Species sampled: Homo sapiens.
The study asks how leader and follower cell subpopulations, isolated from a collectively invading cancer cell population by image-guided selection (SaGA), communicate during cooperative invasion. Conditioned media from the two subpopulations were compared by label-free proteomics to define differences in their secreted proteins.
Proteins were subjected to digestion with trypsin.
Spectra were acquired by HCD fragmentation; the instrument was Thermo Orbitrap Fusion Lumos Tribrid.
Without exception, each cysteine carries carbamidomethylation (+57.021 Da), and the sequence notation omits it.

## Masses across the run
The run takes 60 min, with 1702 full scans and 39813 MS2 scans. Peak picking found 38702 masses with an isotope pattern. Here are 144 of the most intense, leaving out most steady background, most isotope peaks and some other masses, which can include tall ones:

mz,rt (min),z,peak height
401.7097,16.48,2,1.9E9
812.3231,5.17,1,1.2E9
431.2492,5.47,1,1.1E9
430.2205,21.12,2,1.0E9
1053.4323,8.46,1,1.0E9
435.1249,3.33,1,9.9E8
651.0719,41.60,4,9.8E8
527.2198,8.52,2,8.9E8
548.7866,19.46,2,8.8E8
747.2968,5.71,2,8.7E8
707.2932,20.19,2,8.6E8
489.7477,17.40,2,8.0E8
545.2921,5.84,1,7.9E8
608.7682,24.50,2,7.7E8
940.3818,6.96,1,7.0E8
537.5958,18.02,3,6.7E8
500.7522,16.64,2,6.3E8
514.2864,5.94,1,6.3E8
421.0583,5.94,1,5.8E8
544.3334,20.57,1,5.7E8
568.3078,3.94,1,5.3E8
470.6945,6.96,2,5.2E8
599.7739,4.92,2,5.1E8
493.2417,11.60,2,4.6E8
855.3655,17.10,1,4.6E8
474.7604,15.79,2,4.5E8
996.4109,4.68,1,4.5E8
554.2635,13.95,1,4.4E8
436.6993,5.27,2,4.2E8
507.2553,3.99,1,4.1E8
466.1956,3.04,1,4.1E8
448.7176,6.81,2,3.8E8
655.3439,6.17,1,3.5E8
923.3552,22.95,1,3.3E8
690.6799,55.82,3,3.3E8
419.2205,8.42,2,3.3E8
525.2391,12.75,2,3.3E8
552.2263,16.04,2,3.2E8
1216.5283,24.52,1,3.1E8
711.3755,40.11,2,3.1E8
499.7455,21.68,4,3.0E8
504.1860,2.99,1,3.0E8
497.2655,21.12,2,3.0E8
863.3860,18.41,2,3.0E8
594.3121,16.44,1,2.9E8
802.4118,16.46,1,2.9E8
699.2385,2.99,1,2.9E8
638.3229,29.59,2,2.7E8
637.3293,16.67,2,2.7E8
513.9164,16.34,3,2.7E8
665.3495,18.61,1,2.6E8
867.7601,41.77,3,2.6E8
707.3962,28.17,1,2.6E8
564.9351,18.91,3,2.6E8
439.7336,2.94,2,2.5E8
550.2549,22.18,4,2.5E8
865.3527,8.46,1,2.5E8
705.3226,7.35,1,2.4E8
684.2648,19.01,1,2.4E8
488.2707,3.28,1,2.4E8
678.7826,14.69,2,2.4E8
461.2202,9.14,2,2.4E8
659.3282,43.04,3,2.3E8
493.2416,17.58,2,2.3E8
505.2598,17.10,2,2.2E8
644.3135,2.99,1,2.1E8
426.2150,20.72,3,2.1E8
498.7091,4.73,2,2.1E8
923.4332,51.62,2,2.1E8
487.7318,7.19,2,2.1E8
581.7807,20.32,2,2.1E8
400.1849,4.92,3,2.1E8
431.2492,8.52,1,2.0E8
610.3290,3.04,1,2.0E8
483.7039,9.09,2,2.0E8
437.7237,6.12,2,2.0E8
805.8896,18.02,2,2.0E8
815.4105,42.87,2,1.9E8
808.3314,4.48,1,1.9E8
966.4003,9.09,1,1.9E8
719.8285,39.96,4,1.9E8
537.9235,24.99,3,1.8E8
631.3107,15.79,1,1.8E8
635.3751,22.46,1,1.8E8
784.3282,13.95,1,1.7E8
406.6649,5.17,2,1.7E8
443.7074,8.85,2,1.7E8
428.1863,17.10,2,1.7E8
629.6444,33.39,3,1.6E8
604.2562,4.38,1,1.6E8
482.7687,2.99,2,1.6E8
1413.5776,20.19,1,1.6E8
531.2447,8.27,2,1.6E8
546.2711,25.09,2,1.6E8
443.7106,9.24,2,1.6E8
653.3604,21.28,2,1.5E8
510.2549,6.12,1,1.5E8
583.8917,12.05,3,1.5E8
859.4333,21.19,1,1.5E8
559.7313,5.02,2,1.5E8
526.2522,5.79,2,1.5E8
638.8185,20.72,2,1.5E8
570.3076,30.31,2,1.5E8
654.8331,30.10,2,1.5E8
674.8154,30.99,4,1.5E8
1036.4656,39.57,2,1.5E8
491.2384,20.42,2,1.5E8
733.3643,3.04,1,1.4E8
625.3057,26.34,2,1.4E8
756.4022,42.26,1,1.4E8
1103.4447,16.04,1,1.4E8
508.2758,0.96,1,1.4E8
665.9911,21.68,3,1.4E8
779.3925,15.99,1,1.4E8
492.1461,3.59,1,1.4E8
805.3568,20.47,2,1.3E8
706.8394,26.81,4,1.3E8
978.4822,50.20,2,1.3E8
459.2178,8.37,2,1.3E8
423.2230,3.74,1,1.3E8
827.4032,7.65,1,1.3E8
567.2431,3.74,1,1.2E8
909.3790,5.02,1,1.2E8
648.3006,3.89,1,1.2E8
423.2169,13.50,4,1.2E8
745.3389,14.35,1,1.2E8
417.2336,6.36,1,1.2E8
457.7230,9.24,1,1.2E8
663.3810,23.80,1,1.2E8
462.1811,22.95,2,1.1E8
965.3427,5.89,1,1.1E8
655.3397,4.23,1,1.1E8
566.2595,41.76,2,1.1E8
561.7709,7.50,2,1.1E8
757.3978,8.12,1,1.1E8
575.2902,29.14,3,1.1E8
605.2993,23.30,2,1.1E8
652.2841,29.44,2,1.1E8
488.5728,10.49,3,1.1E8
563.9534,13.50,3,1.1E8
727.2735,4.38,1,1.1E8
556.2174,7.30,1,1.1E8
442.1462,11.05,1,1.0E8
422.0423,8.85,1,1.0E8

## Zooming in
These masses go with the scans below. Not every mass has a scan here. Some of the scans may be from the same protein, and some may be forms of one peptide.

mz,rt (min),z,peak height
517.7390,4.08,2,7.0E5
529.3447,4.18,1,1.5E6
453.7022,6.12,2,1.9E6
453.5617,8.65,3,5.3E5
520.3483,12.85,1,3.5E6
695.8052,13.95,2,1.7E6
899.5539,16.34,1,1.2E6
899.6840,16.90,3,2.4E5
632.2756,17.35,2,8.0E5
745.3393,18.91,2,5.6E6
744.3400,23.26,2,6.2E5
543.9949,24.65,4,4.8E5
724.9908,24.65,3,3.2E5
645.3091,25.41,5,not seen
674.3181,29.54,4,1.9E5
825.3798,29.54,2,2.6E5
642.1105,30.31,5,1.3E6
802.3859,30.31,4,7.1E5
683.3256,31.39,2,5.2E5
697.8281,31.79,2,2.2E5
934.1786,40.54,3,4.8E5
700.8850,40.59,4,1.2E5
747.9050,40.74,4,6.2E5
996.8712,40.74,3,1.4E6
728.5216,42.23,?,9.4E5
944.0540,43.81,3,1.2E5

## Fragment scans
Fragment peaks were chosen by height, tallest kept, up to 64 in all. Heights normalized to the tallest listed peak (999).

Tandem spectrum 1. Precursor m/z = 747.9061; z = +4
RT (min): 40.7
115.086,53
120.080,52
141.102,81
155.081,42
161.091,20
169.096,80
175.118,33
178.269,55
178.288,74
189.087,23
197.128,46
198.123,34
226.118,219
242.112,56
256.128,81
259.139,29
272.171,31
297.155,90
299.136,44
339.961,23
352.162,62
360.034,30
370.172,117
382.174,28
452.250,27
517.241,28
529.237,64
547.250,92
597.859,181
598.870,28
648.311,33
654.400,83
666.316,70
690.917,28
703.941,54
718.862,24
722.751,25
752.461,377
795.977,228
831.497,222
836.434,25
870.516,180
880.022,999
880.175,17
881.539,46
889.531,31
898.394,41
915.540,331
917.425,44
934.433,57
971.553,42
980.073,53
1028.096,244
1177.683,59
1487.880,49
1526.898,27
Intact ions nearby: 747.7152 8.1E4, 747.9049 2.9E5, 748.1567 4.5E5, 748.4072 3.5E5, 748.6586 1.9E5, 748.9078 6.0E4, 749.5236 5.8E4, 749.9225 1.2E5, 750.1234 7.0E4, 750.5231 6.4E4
Peak assignments: 175.118 [y1 +R], 272.171 [y2 +P], 870.516 [y8], 597.859 [y11 2+ +PAR], 654.400 [y12 2+ +L], 703.941 [y13 2+ +V], 752.461 [y14 2+ +P], 795.977 [y15 2+ +S], 831.497 [y16 2+ +A], 880.022 [y17 2+ +P], 915.540 [y18 2+ +A], 1028.096 [y20 2+ +PQ], 189.087 [b2 +TS], 934.433 [b10], 1177.683 [y11-NH3], 242.112 [b3-H2O], 299.136 [b4-H2O], 547.250 [b6-H2O], 161.091 [a2], 141.102 [int(AP-CO)], 155.081 [int(PG)], 169.096 [int(AP)], 197.128 [int(PV)], 198.123 [int(QP-CO)], 226.118 [int(QP)], 256.128 [int(PAS)], 297.155 [int(PQA)], 370.172 [int(PGSQ)], 452.250 [int(PASPV)], 120.080 [imm F]
Best match: TSAGTFPGSQPQAPASPVLPARPPPPPLPR [90%]
Source protein: Latent-transforming growth factor beta-binding protein 4 (LTBP4, Q8N2S1)

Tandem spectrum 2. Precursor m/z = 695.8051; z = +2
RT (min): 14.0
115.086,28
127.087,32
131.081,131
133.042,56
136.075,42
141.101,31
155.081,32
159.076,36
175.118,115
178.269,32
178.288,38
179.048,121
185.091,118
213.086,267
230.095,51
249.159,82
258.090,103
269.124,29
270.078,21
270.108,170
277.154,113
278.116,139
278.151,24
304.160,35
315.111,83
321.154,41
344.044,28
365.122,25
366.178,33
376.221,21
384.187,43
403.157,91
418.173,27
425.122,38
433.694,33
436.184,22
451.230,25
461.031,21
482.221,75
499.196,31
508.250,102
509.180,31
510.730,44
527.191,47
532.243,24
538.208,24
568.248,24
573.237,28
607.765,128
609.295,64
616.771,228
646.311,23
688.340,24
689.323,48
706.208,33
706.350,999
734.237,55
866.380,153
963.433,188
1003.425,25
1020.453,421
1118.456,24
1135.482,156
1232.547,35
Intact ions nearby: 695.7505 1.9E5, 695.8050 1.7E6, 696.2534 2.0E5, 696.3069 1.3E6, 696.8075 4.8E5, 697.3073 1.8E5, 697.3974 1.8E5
Peak assignments: 175.118 [y1 +R], 304.160 [y2 +E], 451.230 [y3 +F], 508.250 [y4 +G], 609.295 [y5 +T], 706.350 [y6 +P], 866.380 [y7 +C], 433.694 [y7 2+], 963.433 [y8 +P], 482.221 [y8 2+], 1020.453 [y9 +G], 510.730 [y9 2+], 1135.482 [y10 +D], 568.248 [y10 2+], 616.771 [y11 2+ +P], 159.076 [b2 +SA], 688.340 [y6-H2O], 689.323 [y6-NH3], 1003.425 [y9-NH3], 1118.456 [y10-NH3], 607.765 [y11-H2O 2+], 131.081 [a2], 127.087 [int(GP-CO)], 155.081 [int(GP)], 185.091 [int(PD-CO)], 213.086 [int(PD)], 230.095 [int(PC-CO)], 258.090 [int(PC)], 270.108 [int(PDG)], 315.111 [int(GPC)], 527.191 [int(PDGPC)], 532.243 [int(PTGFE)], 133.042 [imm C(cam)]
Best match: SAPDGPCPTGFER [99%]
Source protein: Latent-transforming growth factor beta-binding protein 4 (LTBP4, Q8N2S1)

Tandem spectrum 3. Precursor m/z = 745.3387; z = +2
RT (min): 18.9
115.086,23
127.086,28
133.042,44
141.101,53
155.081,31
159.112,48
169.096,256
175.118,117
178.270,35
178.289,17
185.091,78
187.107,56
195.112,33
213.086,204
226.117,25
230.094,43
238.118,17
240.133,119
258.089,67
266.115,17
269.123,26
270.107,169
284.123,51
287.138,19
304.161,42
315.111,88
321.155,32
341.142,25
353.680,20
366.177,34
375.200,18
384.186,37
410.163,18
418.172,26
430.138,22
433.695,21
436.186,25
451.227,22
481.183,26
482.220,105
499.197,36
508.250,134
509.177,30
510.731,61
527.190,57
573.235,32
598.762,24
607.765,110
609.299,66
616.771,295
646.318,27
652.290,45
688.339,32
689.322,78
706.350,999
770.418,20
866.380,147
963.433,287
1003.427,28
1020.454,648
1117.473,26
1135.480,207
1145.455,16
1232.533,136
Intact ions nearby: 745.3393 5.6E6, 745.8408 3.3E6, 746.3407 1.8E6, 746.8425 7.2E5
Against scan 2, this peptide measures about 99.07 Da heavier. Recurring here: scan 2's y7, y7 2+, y8, y8 2+, y9, y9 2+, y10 and y11 2+.
Peak assignments: 175.118 [y1 +R], 304.161 [y2 +E], 451.227 [y3 +F], 508.250 [y4 +G], 609.299 [y5 +T], 706.350 [y6 +P], 866.380 [y7 +C], 433.695 [y7 2+], 963.433 [y8 +P], 482.220 [y8 2+], 1020.454 [y9 +G], 510.731 [y9 2+], 1135.480 [y10 +D], 1232.533 [y11 +P], 616.771 [y11 2+], 652.290 [y12 2+ +A], 187.107 [b2 +VS], 287.138 [y2-NH3], 688.339 [y6-H2O], 689.322 [y6-NH3], 1003.427 [y9-NH3], 1117.473 [y10-H2O], 607.765 [y11-H2O 2+], 169.096 [b2-H2O], 240.133 [b3-H2O], 159.112 [a2], 127.086 [int(GP-CO)], 155.081 [int(GP)], 185.091 [int(PD-CO)], 213.086 [int(PD)], 230.094 [int(PC-CO)], 258.089 [int(PC)], 270.107 [int(PDG)], 284.123 [int(APD)], 315.111 [int(GPC)], 341.142 [int(APDG)], 430.138 [int(DGPC)], 527.190 [int(PDGPC)], 133.042 [imm C(cam)]
Best match: VSAPDGPCPTGFER [99%]
Source protein: Latent-transforming growth factor beta-binding protein 4 (LTBP4, Q8N2S1)

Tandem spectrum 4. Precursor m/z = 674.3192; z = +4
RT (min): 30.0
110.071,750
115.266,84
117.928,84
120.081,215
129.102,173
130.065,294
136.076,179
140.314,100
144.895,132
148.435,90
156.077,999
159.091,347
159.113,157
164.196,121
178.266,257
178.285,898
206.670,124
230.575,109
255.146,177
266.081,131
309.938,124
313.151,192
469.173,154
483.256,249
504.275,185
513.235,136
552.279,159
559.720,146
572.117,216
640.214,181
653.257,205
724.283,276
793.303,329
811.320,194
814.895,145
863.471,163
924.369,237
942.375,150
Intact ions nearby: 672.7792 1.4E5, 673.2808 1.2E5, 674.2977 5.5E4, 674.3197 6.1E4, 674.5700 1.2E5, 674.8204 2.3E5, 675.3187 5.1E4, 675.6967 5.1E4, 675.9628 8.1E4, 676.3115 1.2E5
Peak assignments: 156.077 [y1 +H], 255.146 [y2 +V], 483.256 [y9 2+], 653.257 [b6], 724.283 [b7 +A], 811.320 [b8 +S], 942.375 [b9 +M], 793.303 [b8-H2O], 110.071 [imm H]
Best match: DDEHGVASMVSVHVEHPQEASVVVH [90%]
Source protein: Latent-transforming growth factor beta-binding protein 4 (LTBP4, Q8N2S1)

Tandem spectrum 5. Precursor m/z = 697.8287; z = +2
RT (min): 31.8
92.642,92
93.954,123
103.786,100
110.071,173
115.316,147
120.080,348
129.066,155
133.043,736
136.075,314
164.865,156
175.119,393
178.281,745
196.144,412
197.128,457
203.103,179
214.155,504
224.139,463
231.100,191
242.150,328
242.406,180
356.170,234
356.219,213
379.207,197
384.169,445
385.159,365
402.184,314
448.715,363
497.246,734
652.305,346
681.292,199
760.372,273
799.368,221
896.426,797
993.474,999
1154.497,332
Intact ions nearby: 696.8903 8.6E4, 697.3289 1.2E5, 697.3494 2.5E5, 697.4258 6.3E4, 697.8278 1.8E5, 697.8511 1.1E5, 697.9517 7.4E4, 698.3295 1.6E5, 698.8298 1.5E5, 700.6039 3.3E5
Peak assignments: 175.119 [y1 +R], 379.207 [y3 +GF], 652.305 [y6 +GSE], 799.368 [y7 +F], 896.426 [y8 +P], 448.715 [y8 2+], 993.474 [y9 +P], 497.246 [y9 2+], 242.150 [b2 +QL], 402.184 [b3 +C], 224.139 [b2-H2O], 384.169 [b3-H2O], 385.159 [b3-NH3], 214.155 [a2], 120.080 [imm F], 133.043 [imm C(cam)]
Best match: QLCPPFGSEGFR [99%]
Source protein: Latent-transforming growth factor beta-binding protein 4 (LTBP4, Q8N2S1)

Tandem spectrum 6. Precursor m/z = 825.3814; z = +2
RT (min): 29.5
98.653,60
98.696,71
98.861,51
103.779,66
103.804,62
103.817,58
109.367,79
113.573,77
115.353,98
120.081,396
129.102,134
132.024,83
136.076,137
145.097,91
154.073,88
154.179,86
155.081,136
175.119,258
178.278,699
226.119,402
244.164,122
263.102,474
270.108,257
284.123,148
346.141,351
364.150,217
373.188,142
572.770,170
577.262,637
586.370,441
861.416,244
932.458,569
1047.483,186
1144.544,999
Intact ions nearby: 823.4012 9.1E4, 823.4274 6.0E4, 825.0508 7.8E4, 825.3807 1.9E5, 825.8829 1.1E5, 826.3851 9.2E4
Peak assignments: 175.119 [y1 +R], 586.370 [y5], 861.416 [y7 +CD], 932.458 [y8 +A], 1047.483 [y9 +D], 1144.544 [y10 +P], 572.770 [y10 2+], 263.102 [b2 +FD], 364.150 [b3 +T], 346.141 [b3-H2O], 284.123 [int(APD)], 120.081 [imm F]
Best match: FDTAAPDACDNILAR [99%]
Source protein: Latent-transforming growth factor beta-binding protein 4 (LTBP4, Q8N2S1)

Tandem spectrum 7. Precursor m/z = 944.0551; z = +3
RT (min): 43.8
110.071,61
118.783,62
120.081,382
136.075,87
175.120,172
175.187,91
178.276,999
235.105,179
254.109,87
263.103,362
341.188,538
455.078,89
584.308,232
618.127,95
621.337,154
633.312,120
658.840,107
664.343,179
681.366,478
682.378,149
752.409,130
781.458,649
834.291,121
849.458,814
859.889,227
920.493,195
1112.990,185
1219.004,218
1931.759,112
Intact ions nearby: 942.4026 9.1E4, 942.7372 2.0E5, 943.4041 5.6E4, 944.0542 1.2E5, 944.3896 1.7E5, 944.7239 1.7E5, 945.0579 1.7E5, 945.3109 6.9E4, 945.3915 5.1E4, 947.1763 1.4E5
Peak assignments: 175.120 [y1 +R], 584.308 [y6], 681.366 [y7 +P], 341.188 [y7 2+], 752.409 [y8 +A], 849.458 [y9 +P], 920.493 [y10 +A], 859.889 [y18 2+], 1112.990 [y22 2+], 1219.004 [y24 2+ +PD], 263.103 [b2 +FD], 664.343 [y7-NH3], 235.105 [a2], 120.081 [imm F], 136.075 [imm Y]
Best match: FDMPDFEDDGGPYGESEAPAPPGPGTR, carrying a sodium ion in place of a proton (+21.982 Da) at an undetermined site [40%]; or another sequence or form [60%]
Source protein: Latent-transforming growth factor beta-binding protein 4 (LTBP4, Q8N2S1), if the peptide is right

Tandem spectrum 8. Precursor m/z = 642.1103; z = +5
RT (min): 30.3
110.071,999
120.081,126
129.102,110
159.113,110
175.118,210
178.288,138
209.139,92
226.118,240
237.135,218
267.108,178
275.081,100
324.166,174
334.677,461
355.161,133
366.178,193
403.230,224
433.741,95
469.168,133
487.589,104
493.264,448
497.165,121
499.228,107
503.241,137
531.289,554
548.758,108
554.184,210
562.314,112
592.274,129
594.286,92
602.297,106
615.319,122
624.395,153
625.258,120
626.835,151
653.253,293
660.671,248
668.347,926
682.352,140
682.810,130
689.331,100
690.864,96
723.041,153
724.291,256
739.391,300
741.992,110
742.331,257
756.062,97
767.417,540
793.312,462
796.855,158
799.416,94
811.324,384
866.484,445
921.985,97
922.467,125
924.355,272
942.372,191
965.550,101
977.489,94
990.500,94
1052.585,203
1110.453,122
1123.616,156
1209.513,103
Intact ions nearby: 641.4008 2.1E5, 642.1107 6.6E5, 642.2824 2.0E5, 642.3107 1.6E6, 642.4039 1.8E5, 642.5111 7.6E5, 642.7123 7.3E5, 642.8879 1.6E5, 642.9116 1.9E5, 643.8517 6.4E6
Against scan 4, the neutral mass is about 512.27 Da heavier. Shared peaks include scan 4's b6, b7, b8 and b9. Shifted by that mass, divided by the ion's charge: scan 4's y1 to 668.347 (y5 here), y2 to 767.417 (y6 here), y9 2+ to 739.391 (y13 2+ here).
Peak assignments: 175.118 [y1 +R], 403.230 [y3 +VE], 531.289 [y4 +Q], 668.347 [y5 +H], 334.677 [y5 2+], 767.417 [y6 +V], 866.484 [y7 +V], 433.741 [y7 2+], 965.550 [y8 +V], 1052.585 [y9 +S], 1123.616 [y10 +A], 562.314 [y10 2+], 626.835 [y11 2+ +E], 690.864 [y12 2+ +Q], 739.391 [y13 2+ +P], 493.264 [y13 3+], 921.985 [y16 2+ +VEH], 990.500 [y17 2+ +H], 660.671 [y17 3+], 799.416 [y21 3+], 497.165 [b4], 554.184 [b5 +G], 653.253 [b6 +V], 724.291 [b7 +A], 811.324 [b8 +S], 942.372 [b9 +M], 796.855 [b15 2+], 682.352 [y12-NH3 2+], 793.312 [b8-H2O], 924.355 [b9-H2O], 1110.453 [b11-H2O], 1209.513 [b12-H2O], 469.168 [a4], 625.258 [a6], 209.139 [int(VH-CO)], 226.118 [int(PQ)], 237.135 [int(VH)], 267.108 [int(EH)], 324.166 [int(SVH)], 355.161 [int(PQE)], 366.178 [int(HVE)], 110.071 [imm H]
Best match: DDEHGVASMVSVHVEHPQEASVVVHQVER [99%]
Source protein: Latent-transforming growth factor beta-binding protein 4 (LTBP4, Q8N2S1)

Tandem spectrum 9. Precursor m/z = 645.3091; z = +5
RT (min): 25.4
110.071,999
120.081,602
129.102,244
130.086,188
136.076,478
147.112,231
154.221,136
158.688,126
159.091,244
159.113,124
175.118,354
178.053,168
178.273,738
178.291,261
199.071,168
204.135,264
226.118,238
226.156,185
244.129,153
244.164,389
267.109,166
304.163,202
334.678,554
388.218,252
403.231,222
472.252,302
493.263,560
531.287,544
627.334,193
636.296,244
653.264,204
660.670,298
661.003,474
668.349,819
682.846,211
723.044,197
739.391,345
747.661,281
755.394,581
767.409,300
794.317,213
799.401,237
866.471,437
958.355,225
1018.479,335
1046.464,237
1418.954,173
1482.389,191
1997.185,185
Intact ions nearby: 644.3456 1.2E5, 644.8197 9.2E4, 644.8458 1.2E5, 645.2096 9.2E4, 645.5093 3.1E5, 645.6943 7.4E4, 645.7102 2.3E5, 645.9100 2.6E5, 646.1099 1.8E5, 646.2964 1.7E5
Against scan 8, this peptide measures about 15.99 Da heavier. The peaks in common include that scan's y4, y5, y5 2+, y6, y7, y13 2+, y13 3+ and y17 3+. Moved by the same mass: that scan's b9 to 958.355.
Peak assignments: 175.118 [y1 +R], 304.163 [y2 +E], 403.231 [y3 +V], 531.287 [y4 +Q], 668.349 [y5 +H], 334.678 [y5 2+], 767.409 [y6 +V], 866.471 [y7 +V], 739.391 [y13 2+], 493.263 [y13 3+], 660.670 [y17 3+], 653.264 [b6], 958.355 [b9 +ASM(ox)], 799.401 [y14-NH3 2+], 226.118 [int(PQ)], 267.109 [int(EH)], 110.071 [imm H], 661.003 [y17 3+ isotope]
Best match: DDEHGVASM(ox)VSVHVEHPQEASVVVHQVER [90%]
Source protein: Latent-transforming growth factor beta-binding protein 4 (LTBP4, Q8N2S1)

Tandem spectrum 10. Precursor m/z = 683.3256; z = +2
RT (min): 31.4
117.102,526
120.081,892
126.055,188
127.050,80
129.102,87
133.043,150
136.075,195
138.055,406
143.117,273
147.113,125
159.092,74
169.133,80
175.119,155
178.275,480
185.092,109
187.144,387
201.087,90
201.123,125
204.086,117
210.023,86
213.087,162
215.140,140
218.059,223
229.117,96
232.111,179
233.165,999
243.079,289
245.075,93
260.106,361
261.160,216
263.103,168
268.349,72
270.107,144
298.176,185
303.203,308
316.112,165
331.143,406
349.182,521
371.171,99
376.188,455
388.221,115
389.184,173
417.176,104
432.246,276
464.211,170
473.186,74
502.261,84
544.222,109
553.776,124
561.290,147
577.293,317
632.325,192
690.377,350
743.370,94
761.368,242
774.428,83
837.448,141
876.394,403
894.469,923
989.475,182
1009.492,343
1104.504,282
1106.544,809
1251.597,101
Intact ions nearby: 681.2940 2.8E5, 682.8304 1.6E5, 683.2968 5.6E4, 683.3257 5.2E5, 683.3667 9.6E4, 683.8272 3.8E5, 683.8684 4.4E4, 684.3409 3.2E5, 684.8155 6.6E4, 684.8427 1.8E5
Peak assignments: 175.119 [y1 +R], 349.182 [y3 +SS], 464.211 [y4 +D], 577.293 [y5 +L], 690.377 [y6 +L], 837.448 [y7 +F], 894.469 [y8 +G], 1009.492 [y9 +D], 1106.544 [y10 +P], 553.776 [y10 2+], 260.106 [b2 +VC], 1104.504 [b10], 232.111 [a2], 270.107 [int(PDG)], 417.176 [int(PDGF)], 120.081 [imm F], 133.043 [imm C(cam)]
Best match: VCPDGFLLDSSR [99%]
Source protein: Latent-transforming growth factor beta-binding protein 4 (LTBP4, Q8N2S1)

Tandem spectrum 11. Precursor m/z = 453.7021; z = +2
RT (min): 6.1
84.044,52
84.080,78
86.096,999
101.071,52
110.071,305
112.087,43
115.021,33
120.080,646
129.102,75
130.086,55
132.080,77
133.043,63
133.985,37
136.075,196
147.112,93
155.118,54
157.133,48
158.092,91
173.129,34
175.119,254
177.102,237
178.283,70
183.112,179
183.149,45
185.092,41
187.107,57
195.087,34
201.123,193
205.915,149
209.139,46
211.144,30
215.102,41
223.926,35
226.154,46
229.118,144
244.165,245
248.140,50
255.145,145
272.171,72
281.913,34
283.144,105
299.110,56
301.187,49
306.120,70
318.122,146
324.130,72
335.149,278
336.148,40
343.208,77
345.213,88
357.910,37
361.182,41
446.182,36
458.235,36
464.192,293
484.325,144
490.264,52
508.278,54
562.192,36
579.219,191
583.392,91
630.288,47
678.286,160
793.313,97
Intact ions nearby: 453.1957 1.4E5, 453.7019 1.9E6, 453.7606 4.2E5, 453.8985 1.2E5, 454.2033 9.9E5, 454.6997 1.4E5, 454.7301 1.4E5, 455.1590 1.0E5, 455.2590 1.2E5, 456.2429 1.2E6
Peak assignments: 175.119 [y1 +R], 335.149 [y2 +C], 464.192 [y3 +E], 579.219 [y4 +D], 678.286 [y5 +V], 793.313 [y6 +D], 229.118 [b2 +ID], 158.092 [y1-NH3], 318.122 [y2-NH3], 446.182 [y3-H2O], 562.192 [y4-NH3], 201.123 [a2], 84.044 [imm E-H2O], 86.096 [imm L/I], 112.087 [imm R-NH3], 133.043 [imm C(cam)]
Best match: IDVDECR [50%]; or LDVDECR [50%]
Source protein: Latent-transforming growth factor beta-binding protein 4 (LTBP4, Q8N2S1)

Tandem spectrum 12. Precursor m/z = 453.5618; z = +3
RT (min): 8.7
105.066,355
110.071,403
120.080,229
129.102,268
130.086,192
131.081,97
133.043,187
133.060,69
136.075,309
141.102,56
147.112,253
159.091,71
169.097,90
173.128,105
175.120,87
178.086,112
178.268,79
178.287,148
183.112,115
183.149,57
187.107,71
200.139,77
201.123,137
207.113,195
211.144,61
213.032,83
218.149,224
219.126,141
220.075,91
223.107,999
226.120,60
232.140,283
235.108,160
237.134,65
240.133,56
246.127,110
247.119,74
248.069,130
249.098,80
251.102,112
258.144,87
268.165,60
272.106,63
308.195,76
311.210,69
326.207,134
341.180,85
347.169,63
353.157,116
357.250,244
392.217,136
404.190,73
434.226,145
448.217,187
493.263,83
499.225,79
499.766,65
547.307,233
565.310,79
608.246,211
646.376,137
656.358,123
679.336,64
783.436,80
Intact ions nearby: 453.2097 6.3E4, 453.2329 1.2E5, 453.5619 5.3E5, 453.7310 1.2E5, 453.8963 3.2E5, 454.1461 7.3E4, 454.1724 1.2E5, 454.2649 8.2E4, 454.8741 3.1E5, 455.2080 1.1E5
Peak assignments: 147.112 [y1 +K], 218.149 [y2 +A], 434.226 [y4 +SE], 547.307 [y5 +I], 646.376 [y6 +V], 783.436 [y7 +H], 392.217 [y7 2+], 499.766 [y9 2+ +SQ], 248.069 [b2 +SC], 129.102 [y1-H2O], 130.086 [y1-NH3], 200.139 [y2-H2O], 201.123 [y2-NH3], 220.075 [a2], 353.157 [int(SQH)], 110.071 [imm H], 133.043 [imm C(cam)]
Best match: SCISQHVISEAK [99%]
Source protein: Latent-transforming growth factor beta-binding protein 4 (LTBP4, Q8N2S1)

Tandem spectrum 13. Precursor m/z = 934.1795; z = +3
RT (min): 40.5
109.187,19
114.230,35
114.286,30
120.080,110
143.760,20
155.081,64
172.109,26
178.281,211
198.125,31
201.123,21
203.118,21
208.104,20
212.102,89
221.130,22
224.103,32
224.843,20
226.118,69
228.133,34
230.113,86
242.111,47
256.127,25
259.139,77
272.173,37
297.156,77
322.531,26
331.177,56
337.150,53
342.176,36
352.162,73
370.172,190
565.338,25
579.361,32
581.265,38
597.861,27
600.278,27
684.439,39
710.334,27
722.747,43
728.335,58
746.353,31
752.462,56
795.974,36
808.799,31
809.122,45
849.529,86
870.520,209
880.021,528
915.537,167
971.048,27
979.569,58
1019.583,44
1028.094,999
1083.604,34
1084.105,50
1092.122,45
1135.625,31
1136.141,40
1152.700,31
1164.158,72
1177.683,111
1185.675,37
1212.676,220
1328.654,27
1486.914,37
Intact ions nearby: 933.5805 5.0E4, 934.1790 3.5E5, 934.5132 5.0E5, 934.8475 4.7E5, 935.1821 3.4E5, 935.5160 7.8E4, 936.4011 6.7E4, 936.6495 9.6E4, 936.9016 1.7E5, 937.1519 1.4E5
Compared with scan 1, the neutral mass is about 188.08 Da lighter. Shared peaks include that scan's y2, y8, y11 2+, y14 2+, y15 2+, y17 2+, y18 2+ and y20 2+. Moved by the same mass: that scan's b10 to 746.353 (b8 here).
Peak assignments: 272.173 [y2 +PR], 579.361 [y5 +PPL], 870.520 [y8 +PPP], 597.861 [y11 2+ +PAR], 752.462 [y14 2+ +PVL], 795.974 [y15 2+ +S], 880.021 [y17 2+ +PA], 915.537 [y18 2+ +A], 979.569 [y19 2+ +Q], 1028.094 [y20 2+ +P], 1092.122 [y21 2+ +Q], 1135.625 [y22 2+ +S], 1164.158 [y23 2+ +G], 1212.676 [y24 2+ +P], 230.113 [b3 +AGT], 746.353 [b8], 1177.683 [y11-NH3], 971.048 [y19-NH3 2+], 1019.583 [y20-NH3 2+], 1083.604 [y21-NH3 2+], 212.102 [b3-H2O], 600.278 [b7-H2O], 728.335 [b8-H2O], 155.081 [int(PG)], 198.125 [int(QP-CO)], 226.118 [int(QP)], 256.127 [int(PAS)], 297.156 [int(PQA)], 370.172 [int(PGSQ)], 565.338 [int(PASPVL)], 120.080 [imm F], 1084.105 [y21-NH3 2+ isotope]
Best match: AGTFPGSQPQAPASPVLPARPPPPPLPR [99%]
Source protein: Latent-transforming growth factor beta-binding protein 4 (LTBP4, Q8N2S1)

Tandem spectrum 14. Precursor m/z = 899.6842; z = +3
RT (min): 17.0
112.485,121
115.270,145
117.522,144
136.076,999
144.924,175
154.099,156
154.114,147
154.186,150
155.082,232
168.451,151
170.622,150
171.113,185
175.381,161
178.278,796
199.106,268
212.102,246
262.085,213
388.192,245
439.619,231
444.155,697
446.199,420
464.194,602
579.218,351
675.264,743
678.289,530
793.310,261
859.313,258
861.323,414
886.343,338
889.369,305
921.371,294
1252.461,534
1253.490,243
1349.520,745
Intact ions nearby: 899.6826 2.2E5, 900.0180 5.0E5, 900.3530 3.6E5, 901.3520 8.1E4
Peak assignments: 464.194 [y3 +ECR], 579.218 [y4 +D], 678.289 [y5 +V], 793.310 [y6 +D], 921.371 [y7 +Q], 1252.461 [y11], 1349.520 [y12 +P], 675.264 [y12 2+], 262.085 [b2 +CT], 859.313 [b8], 155.082 [int(PG)], 171.113 [int(TP-CO)], 199.106 [int(TP)], 212.102 [int(PGG)], 444.155 [int(PACD)], 136.076 [imm Y]
Best match: CTPACDPGYQPTPGGGCQDVDECR [90%]
Source protein: Latent-transforming growth factor beta-binding protein 4 (LTBP4, Q8N2S1)

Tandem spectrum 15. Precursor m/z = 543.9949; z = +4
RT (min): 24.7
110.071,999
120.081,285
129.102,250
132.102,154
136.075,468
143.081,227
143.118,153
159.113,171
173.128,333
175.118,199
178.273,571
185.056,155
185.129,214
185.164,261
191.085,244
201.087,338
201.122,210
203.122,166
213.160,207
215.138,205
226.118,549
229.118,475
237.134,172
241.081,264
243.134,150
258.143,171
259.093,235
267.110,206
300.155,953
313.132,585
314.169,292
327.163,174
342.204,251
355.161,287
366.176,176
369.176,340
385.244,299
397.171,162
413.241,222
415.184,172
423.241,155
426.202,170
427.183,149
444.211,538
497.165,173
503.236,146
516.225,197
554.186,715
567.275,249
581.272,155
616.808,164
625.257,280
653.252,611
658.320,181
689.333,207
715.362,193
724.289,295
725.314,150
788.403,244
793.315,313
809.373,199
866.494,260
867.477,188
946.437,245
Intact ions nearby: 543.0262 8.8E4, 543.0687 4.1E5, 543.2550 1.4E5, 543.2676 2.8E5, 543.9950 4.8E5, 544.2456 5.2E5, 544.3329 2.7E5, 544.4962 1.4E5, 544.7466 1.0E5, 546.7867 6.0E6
Against scan 8, the neutral mass is about 1033.56 Da lighter. Recurring here: that scan's b4, b5, b6 and b7.
Peak assignments: 444.211 [y4], 581.272 [y5 +H], 809.373 [y7 +VE], 946.437 [y8 +H], 497.165 [b4], 554.186 [b5 +G], 653.252 [b6 +V], 724.289 [b7 +A], 201.087 [y2-H2O], 426.202 [y4-H2O], 427.183 [y4-NH3], 793.315 [b8-H2O], 625.257 [a6], 258.143 [int(VAS)], 355.161 [int(PQE)], 366.176 [int(HVE)], 503.236 [int(HVEH)], 110.071 [imm H]
Best match: DDEHGVASMVSVHVEHPQEA [90%]
Source protein: Latent-transforming growth factor beta-binding protein 4 (LTBP4, Q8N2S1)

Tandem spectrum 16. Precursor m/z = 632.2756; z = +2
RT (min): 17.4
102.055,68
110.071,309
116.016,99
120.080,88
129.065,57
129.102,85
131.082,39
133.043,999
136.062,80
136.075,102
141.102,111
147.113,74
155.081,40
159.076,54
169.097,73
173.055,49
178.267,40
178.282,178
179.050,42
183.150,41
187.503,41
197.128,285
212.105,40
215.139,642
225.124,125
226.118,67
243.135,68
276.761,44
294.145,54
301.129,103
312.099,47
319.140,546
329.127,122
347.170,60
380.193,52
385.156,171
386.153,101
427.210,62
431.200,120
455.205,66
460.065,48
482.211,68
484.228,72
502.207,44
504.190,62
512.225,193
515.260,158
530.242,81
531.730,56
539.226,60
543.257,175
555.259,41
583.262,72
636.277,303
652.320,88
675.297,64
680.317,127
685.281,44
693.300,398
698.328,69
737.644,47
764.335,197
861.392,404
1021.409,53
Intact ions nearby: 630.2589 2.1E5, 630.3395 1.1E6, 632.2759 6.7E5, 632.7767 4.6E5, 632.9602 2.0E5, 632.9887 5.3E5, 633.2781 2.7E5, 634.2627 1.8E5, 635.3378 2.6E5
Peak assignments: 319.140 [y2 +HY], 482.211 [y3 +Y], 539.226 [y4 +G], 636.277 [y5 +P], 693.300 [y6 +G], 764.335 [y7 +A], 861.392 [y8 +P], 431.200 [y8 2+], 1021.409 [y9 +C], 243.135 [b2 +EI], 301.129 [y2-H2O], 225.124 [b2-H2O], 385.156 [b3-H2O], 102.055 [a1], 215.139 [a2], 129.065 [int(AG)], 141.102 [int(PA-CO)], 155.081 [int(GP)], 169.097 [int(PA)], 212.105 [int(GPG)], 226.118 [int(PAG)], 329.127 [int(CPA)], 380.193 [int(PAGPG)], 386.153 [int(CPAG)], 455.205 [int(PGYH)], 543.257 [int(PAGPGY)], 110.071 [imm H], 133.043 [imm C(cam)], 136.075 [imm Y]
Best match: EICPAGPGYHY [99%]
Source protein: Latent-transforming growth factor beta-binding protein 4 (LTBP4, Q8N2S1)

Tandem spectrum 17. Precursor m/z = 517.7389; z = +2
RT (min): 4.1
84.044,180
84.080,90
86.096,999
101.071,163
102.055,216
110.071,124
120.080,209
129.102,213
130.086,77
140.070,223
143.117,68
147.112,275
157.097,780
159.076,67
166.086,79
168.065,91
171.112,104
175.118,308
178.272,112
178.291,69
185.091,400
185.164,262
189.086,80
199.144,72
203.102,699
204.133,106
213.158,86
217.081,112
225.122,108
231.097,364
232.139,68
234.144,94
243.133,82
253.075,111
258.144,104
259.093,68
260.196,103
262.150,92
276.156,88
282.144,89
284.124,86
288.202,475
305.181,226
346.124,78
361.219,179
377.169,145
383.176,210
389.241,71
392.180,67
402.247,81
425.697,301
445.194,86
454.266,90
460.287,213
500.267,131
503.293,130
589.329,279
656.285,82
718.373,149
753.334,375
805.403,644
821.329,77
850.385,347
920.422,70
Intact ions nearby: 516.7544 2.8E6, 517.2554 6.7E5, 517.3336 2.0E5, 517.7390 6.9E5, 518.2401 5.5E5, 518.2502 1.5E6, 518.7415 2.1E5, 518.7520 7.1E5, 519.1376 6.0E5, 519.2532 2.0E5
Peak assignments: 175.118 [y1 +R], 232.139 [y2 +G], 656.285 [y5 +CTY], 753.334 [y6 +P], 377.169 [y6 2+], 850.385 [y7 +P], 425.697 [y7 2+], 185.091 [b2 +SP], 282.144 [b3 +P], 157.097 [a2]
Best match: SPPPCTYGR [99%]
Source protein: Latent-transforming growth factor beta-binding protein 4 (LTBP4, Q8N2S1)

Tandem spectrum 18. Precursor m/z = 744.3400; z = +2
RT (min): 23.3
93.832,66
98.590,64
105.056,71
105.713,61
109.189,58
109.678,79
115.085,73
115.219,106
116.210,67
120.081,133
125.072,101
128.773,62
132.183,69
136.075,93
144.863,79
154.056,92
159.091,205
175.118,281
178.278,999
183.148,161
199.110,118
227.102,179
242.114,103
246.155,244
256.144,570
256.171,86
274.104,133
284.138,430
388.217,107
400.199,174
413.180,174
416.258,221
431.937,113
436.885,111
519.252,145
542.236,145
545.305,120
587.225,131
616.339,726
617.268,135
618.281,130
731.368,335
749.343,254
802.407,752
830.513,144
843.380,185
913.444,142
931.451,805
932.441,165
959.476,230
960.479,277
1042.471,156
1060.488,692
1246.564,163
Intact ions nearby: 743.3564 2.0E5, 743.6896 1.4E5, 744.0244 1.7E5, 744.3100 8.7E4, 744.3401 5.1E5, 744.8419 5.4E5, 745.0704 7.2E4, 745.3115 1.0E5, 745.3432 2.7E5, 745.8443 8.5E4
Peak assignments: 175.118 [y1 +R], 246.155 [y2 +A], 416.258 [y4 +AV], 545.305 [y5 +E], 616.339 [y6 +A], 731.368 [y7 +D], 802.407 [y8 +A], 931.451 [y9 +E], 1060.488 [y10 +E], 1246.564 [y11 +W], 242.114 [b3 +SGP], 913.444 [y9-H2O], 1042.471 [y10-H2O], 256.144 [int(PW-CO)], 284.138 [int(PW)], 413.180 [int(PWE)], 159.091 [imm W]
Best match: SGPWEEADAEAVAR [99%]
Source protein: Latent-transforming growth factor beta-binding protein 4 (LTBP4, Q8N2S1)

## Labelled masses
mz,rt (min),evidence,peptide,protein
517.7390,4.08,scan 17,SPPPCTYGR,LTBP4
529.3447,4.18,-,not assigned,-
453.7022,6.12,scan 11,IDVDECR (I or L uncertain),LTBP4
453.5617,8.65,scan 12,SCISQHVISEAK,LTBP4
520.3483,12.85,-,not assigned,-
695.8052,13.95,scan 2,SAPDGPCPTGFER,LTBP4
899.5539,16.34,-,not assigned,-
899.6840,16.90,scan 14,CTPACDPGYQPTPGGGCQDVDECR,LTBP4
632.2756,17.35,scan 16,EICPAGPGYHY,LTBP4
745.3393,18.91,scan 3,VSAPDGPCPTGFER,LTBP4
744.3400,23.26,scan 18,SGPWEEADAEAVAR,LTBP4
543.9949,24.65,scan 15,DDEHGVASMVSVHVEHPQEA,LTBP4
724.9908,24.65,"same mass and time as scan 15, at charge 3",DDEHGVASMVSVHVEHPQEA,LTBP4
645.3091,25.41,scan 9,DDEHGVASM(ox)VSVHVEHPQEASVVVHQVER,LTBP4
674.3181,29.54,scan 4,DDEHGVASMVSVHVEHPQEASVVVH,LTBP4
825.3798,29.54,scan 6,FDTAAPDACDNILAR,LTBP4
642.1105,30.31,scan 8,DDEHGVASMVSVHVEHPQEASVVVHQVER,LTBP4
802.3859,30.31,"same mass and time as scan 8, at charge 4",DDEHGVASMVSVHVEHPQEASVVVHQVER,LTBP4
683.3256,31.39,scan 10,VCPDGFLLDSSR,LTBP4
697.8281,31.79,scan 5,QLCPPFGSEGFR,LTBP4
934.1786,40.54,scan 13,AGTFPGSQPQAPASPVLPARPPPPPLPR,LTBP4
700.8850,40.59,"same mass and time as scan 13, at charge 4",AGTFPGSQPQAPASPVLPARPPPPPLPR,LTBP4
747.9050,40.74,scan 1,TSAGTFPGSQPQAPASPVLPARPPPPPLPR,LTBP4
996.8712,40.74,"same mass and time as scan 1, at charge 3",TSAGTFPGSQPQAPASPVLPARPPPPPLPR,LTBP4
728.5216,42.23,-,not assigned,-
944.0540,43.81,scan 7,"FDMPDFEDDGGPYGESEAPAPPGPGTR plus a sodium ion in place of a proton (+21.982 Da), site not determined (only a guess)","LTBP4, if the peptide is right"

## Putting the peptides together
- Scans 1, 2, 3, 4, 5, 6, 8, 9, 10, 11, 12, 13, 14, 15, 16, 17 and 18: 16 peptides of Latent-transforming growth factor beta-binding protein 4 (LTBP4, Q8N2S1). These scans cover residues 211-239, 241-254, 337-350, 382-393, 395-406, 445-467, 586-592, 759-767, 1031-1054, 1137-1166 and 1185-1199 of its 1624 residues. Scan 7 may belong here too.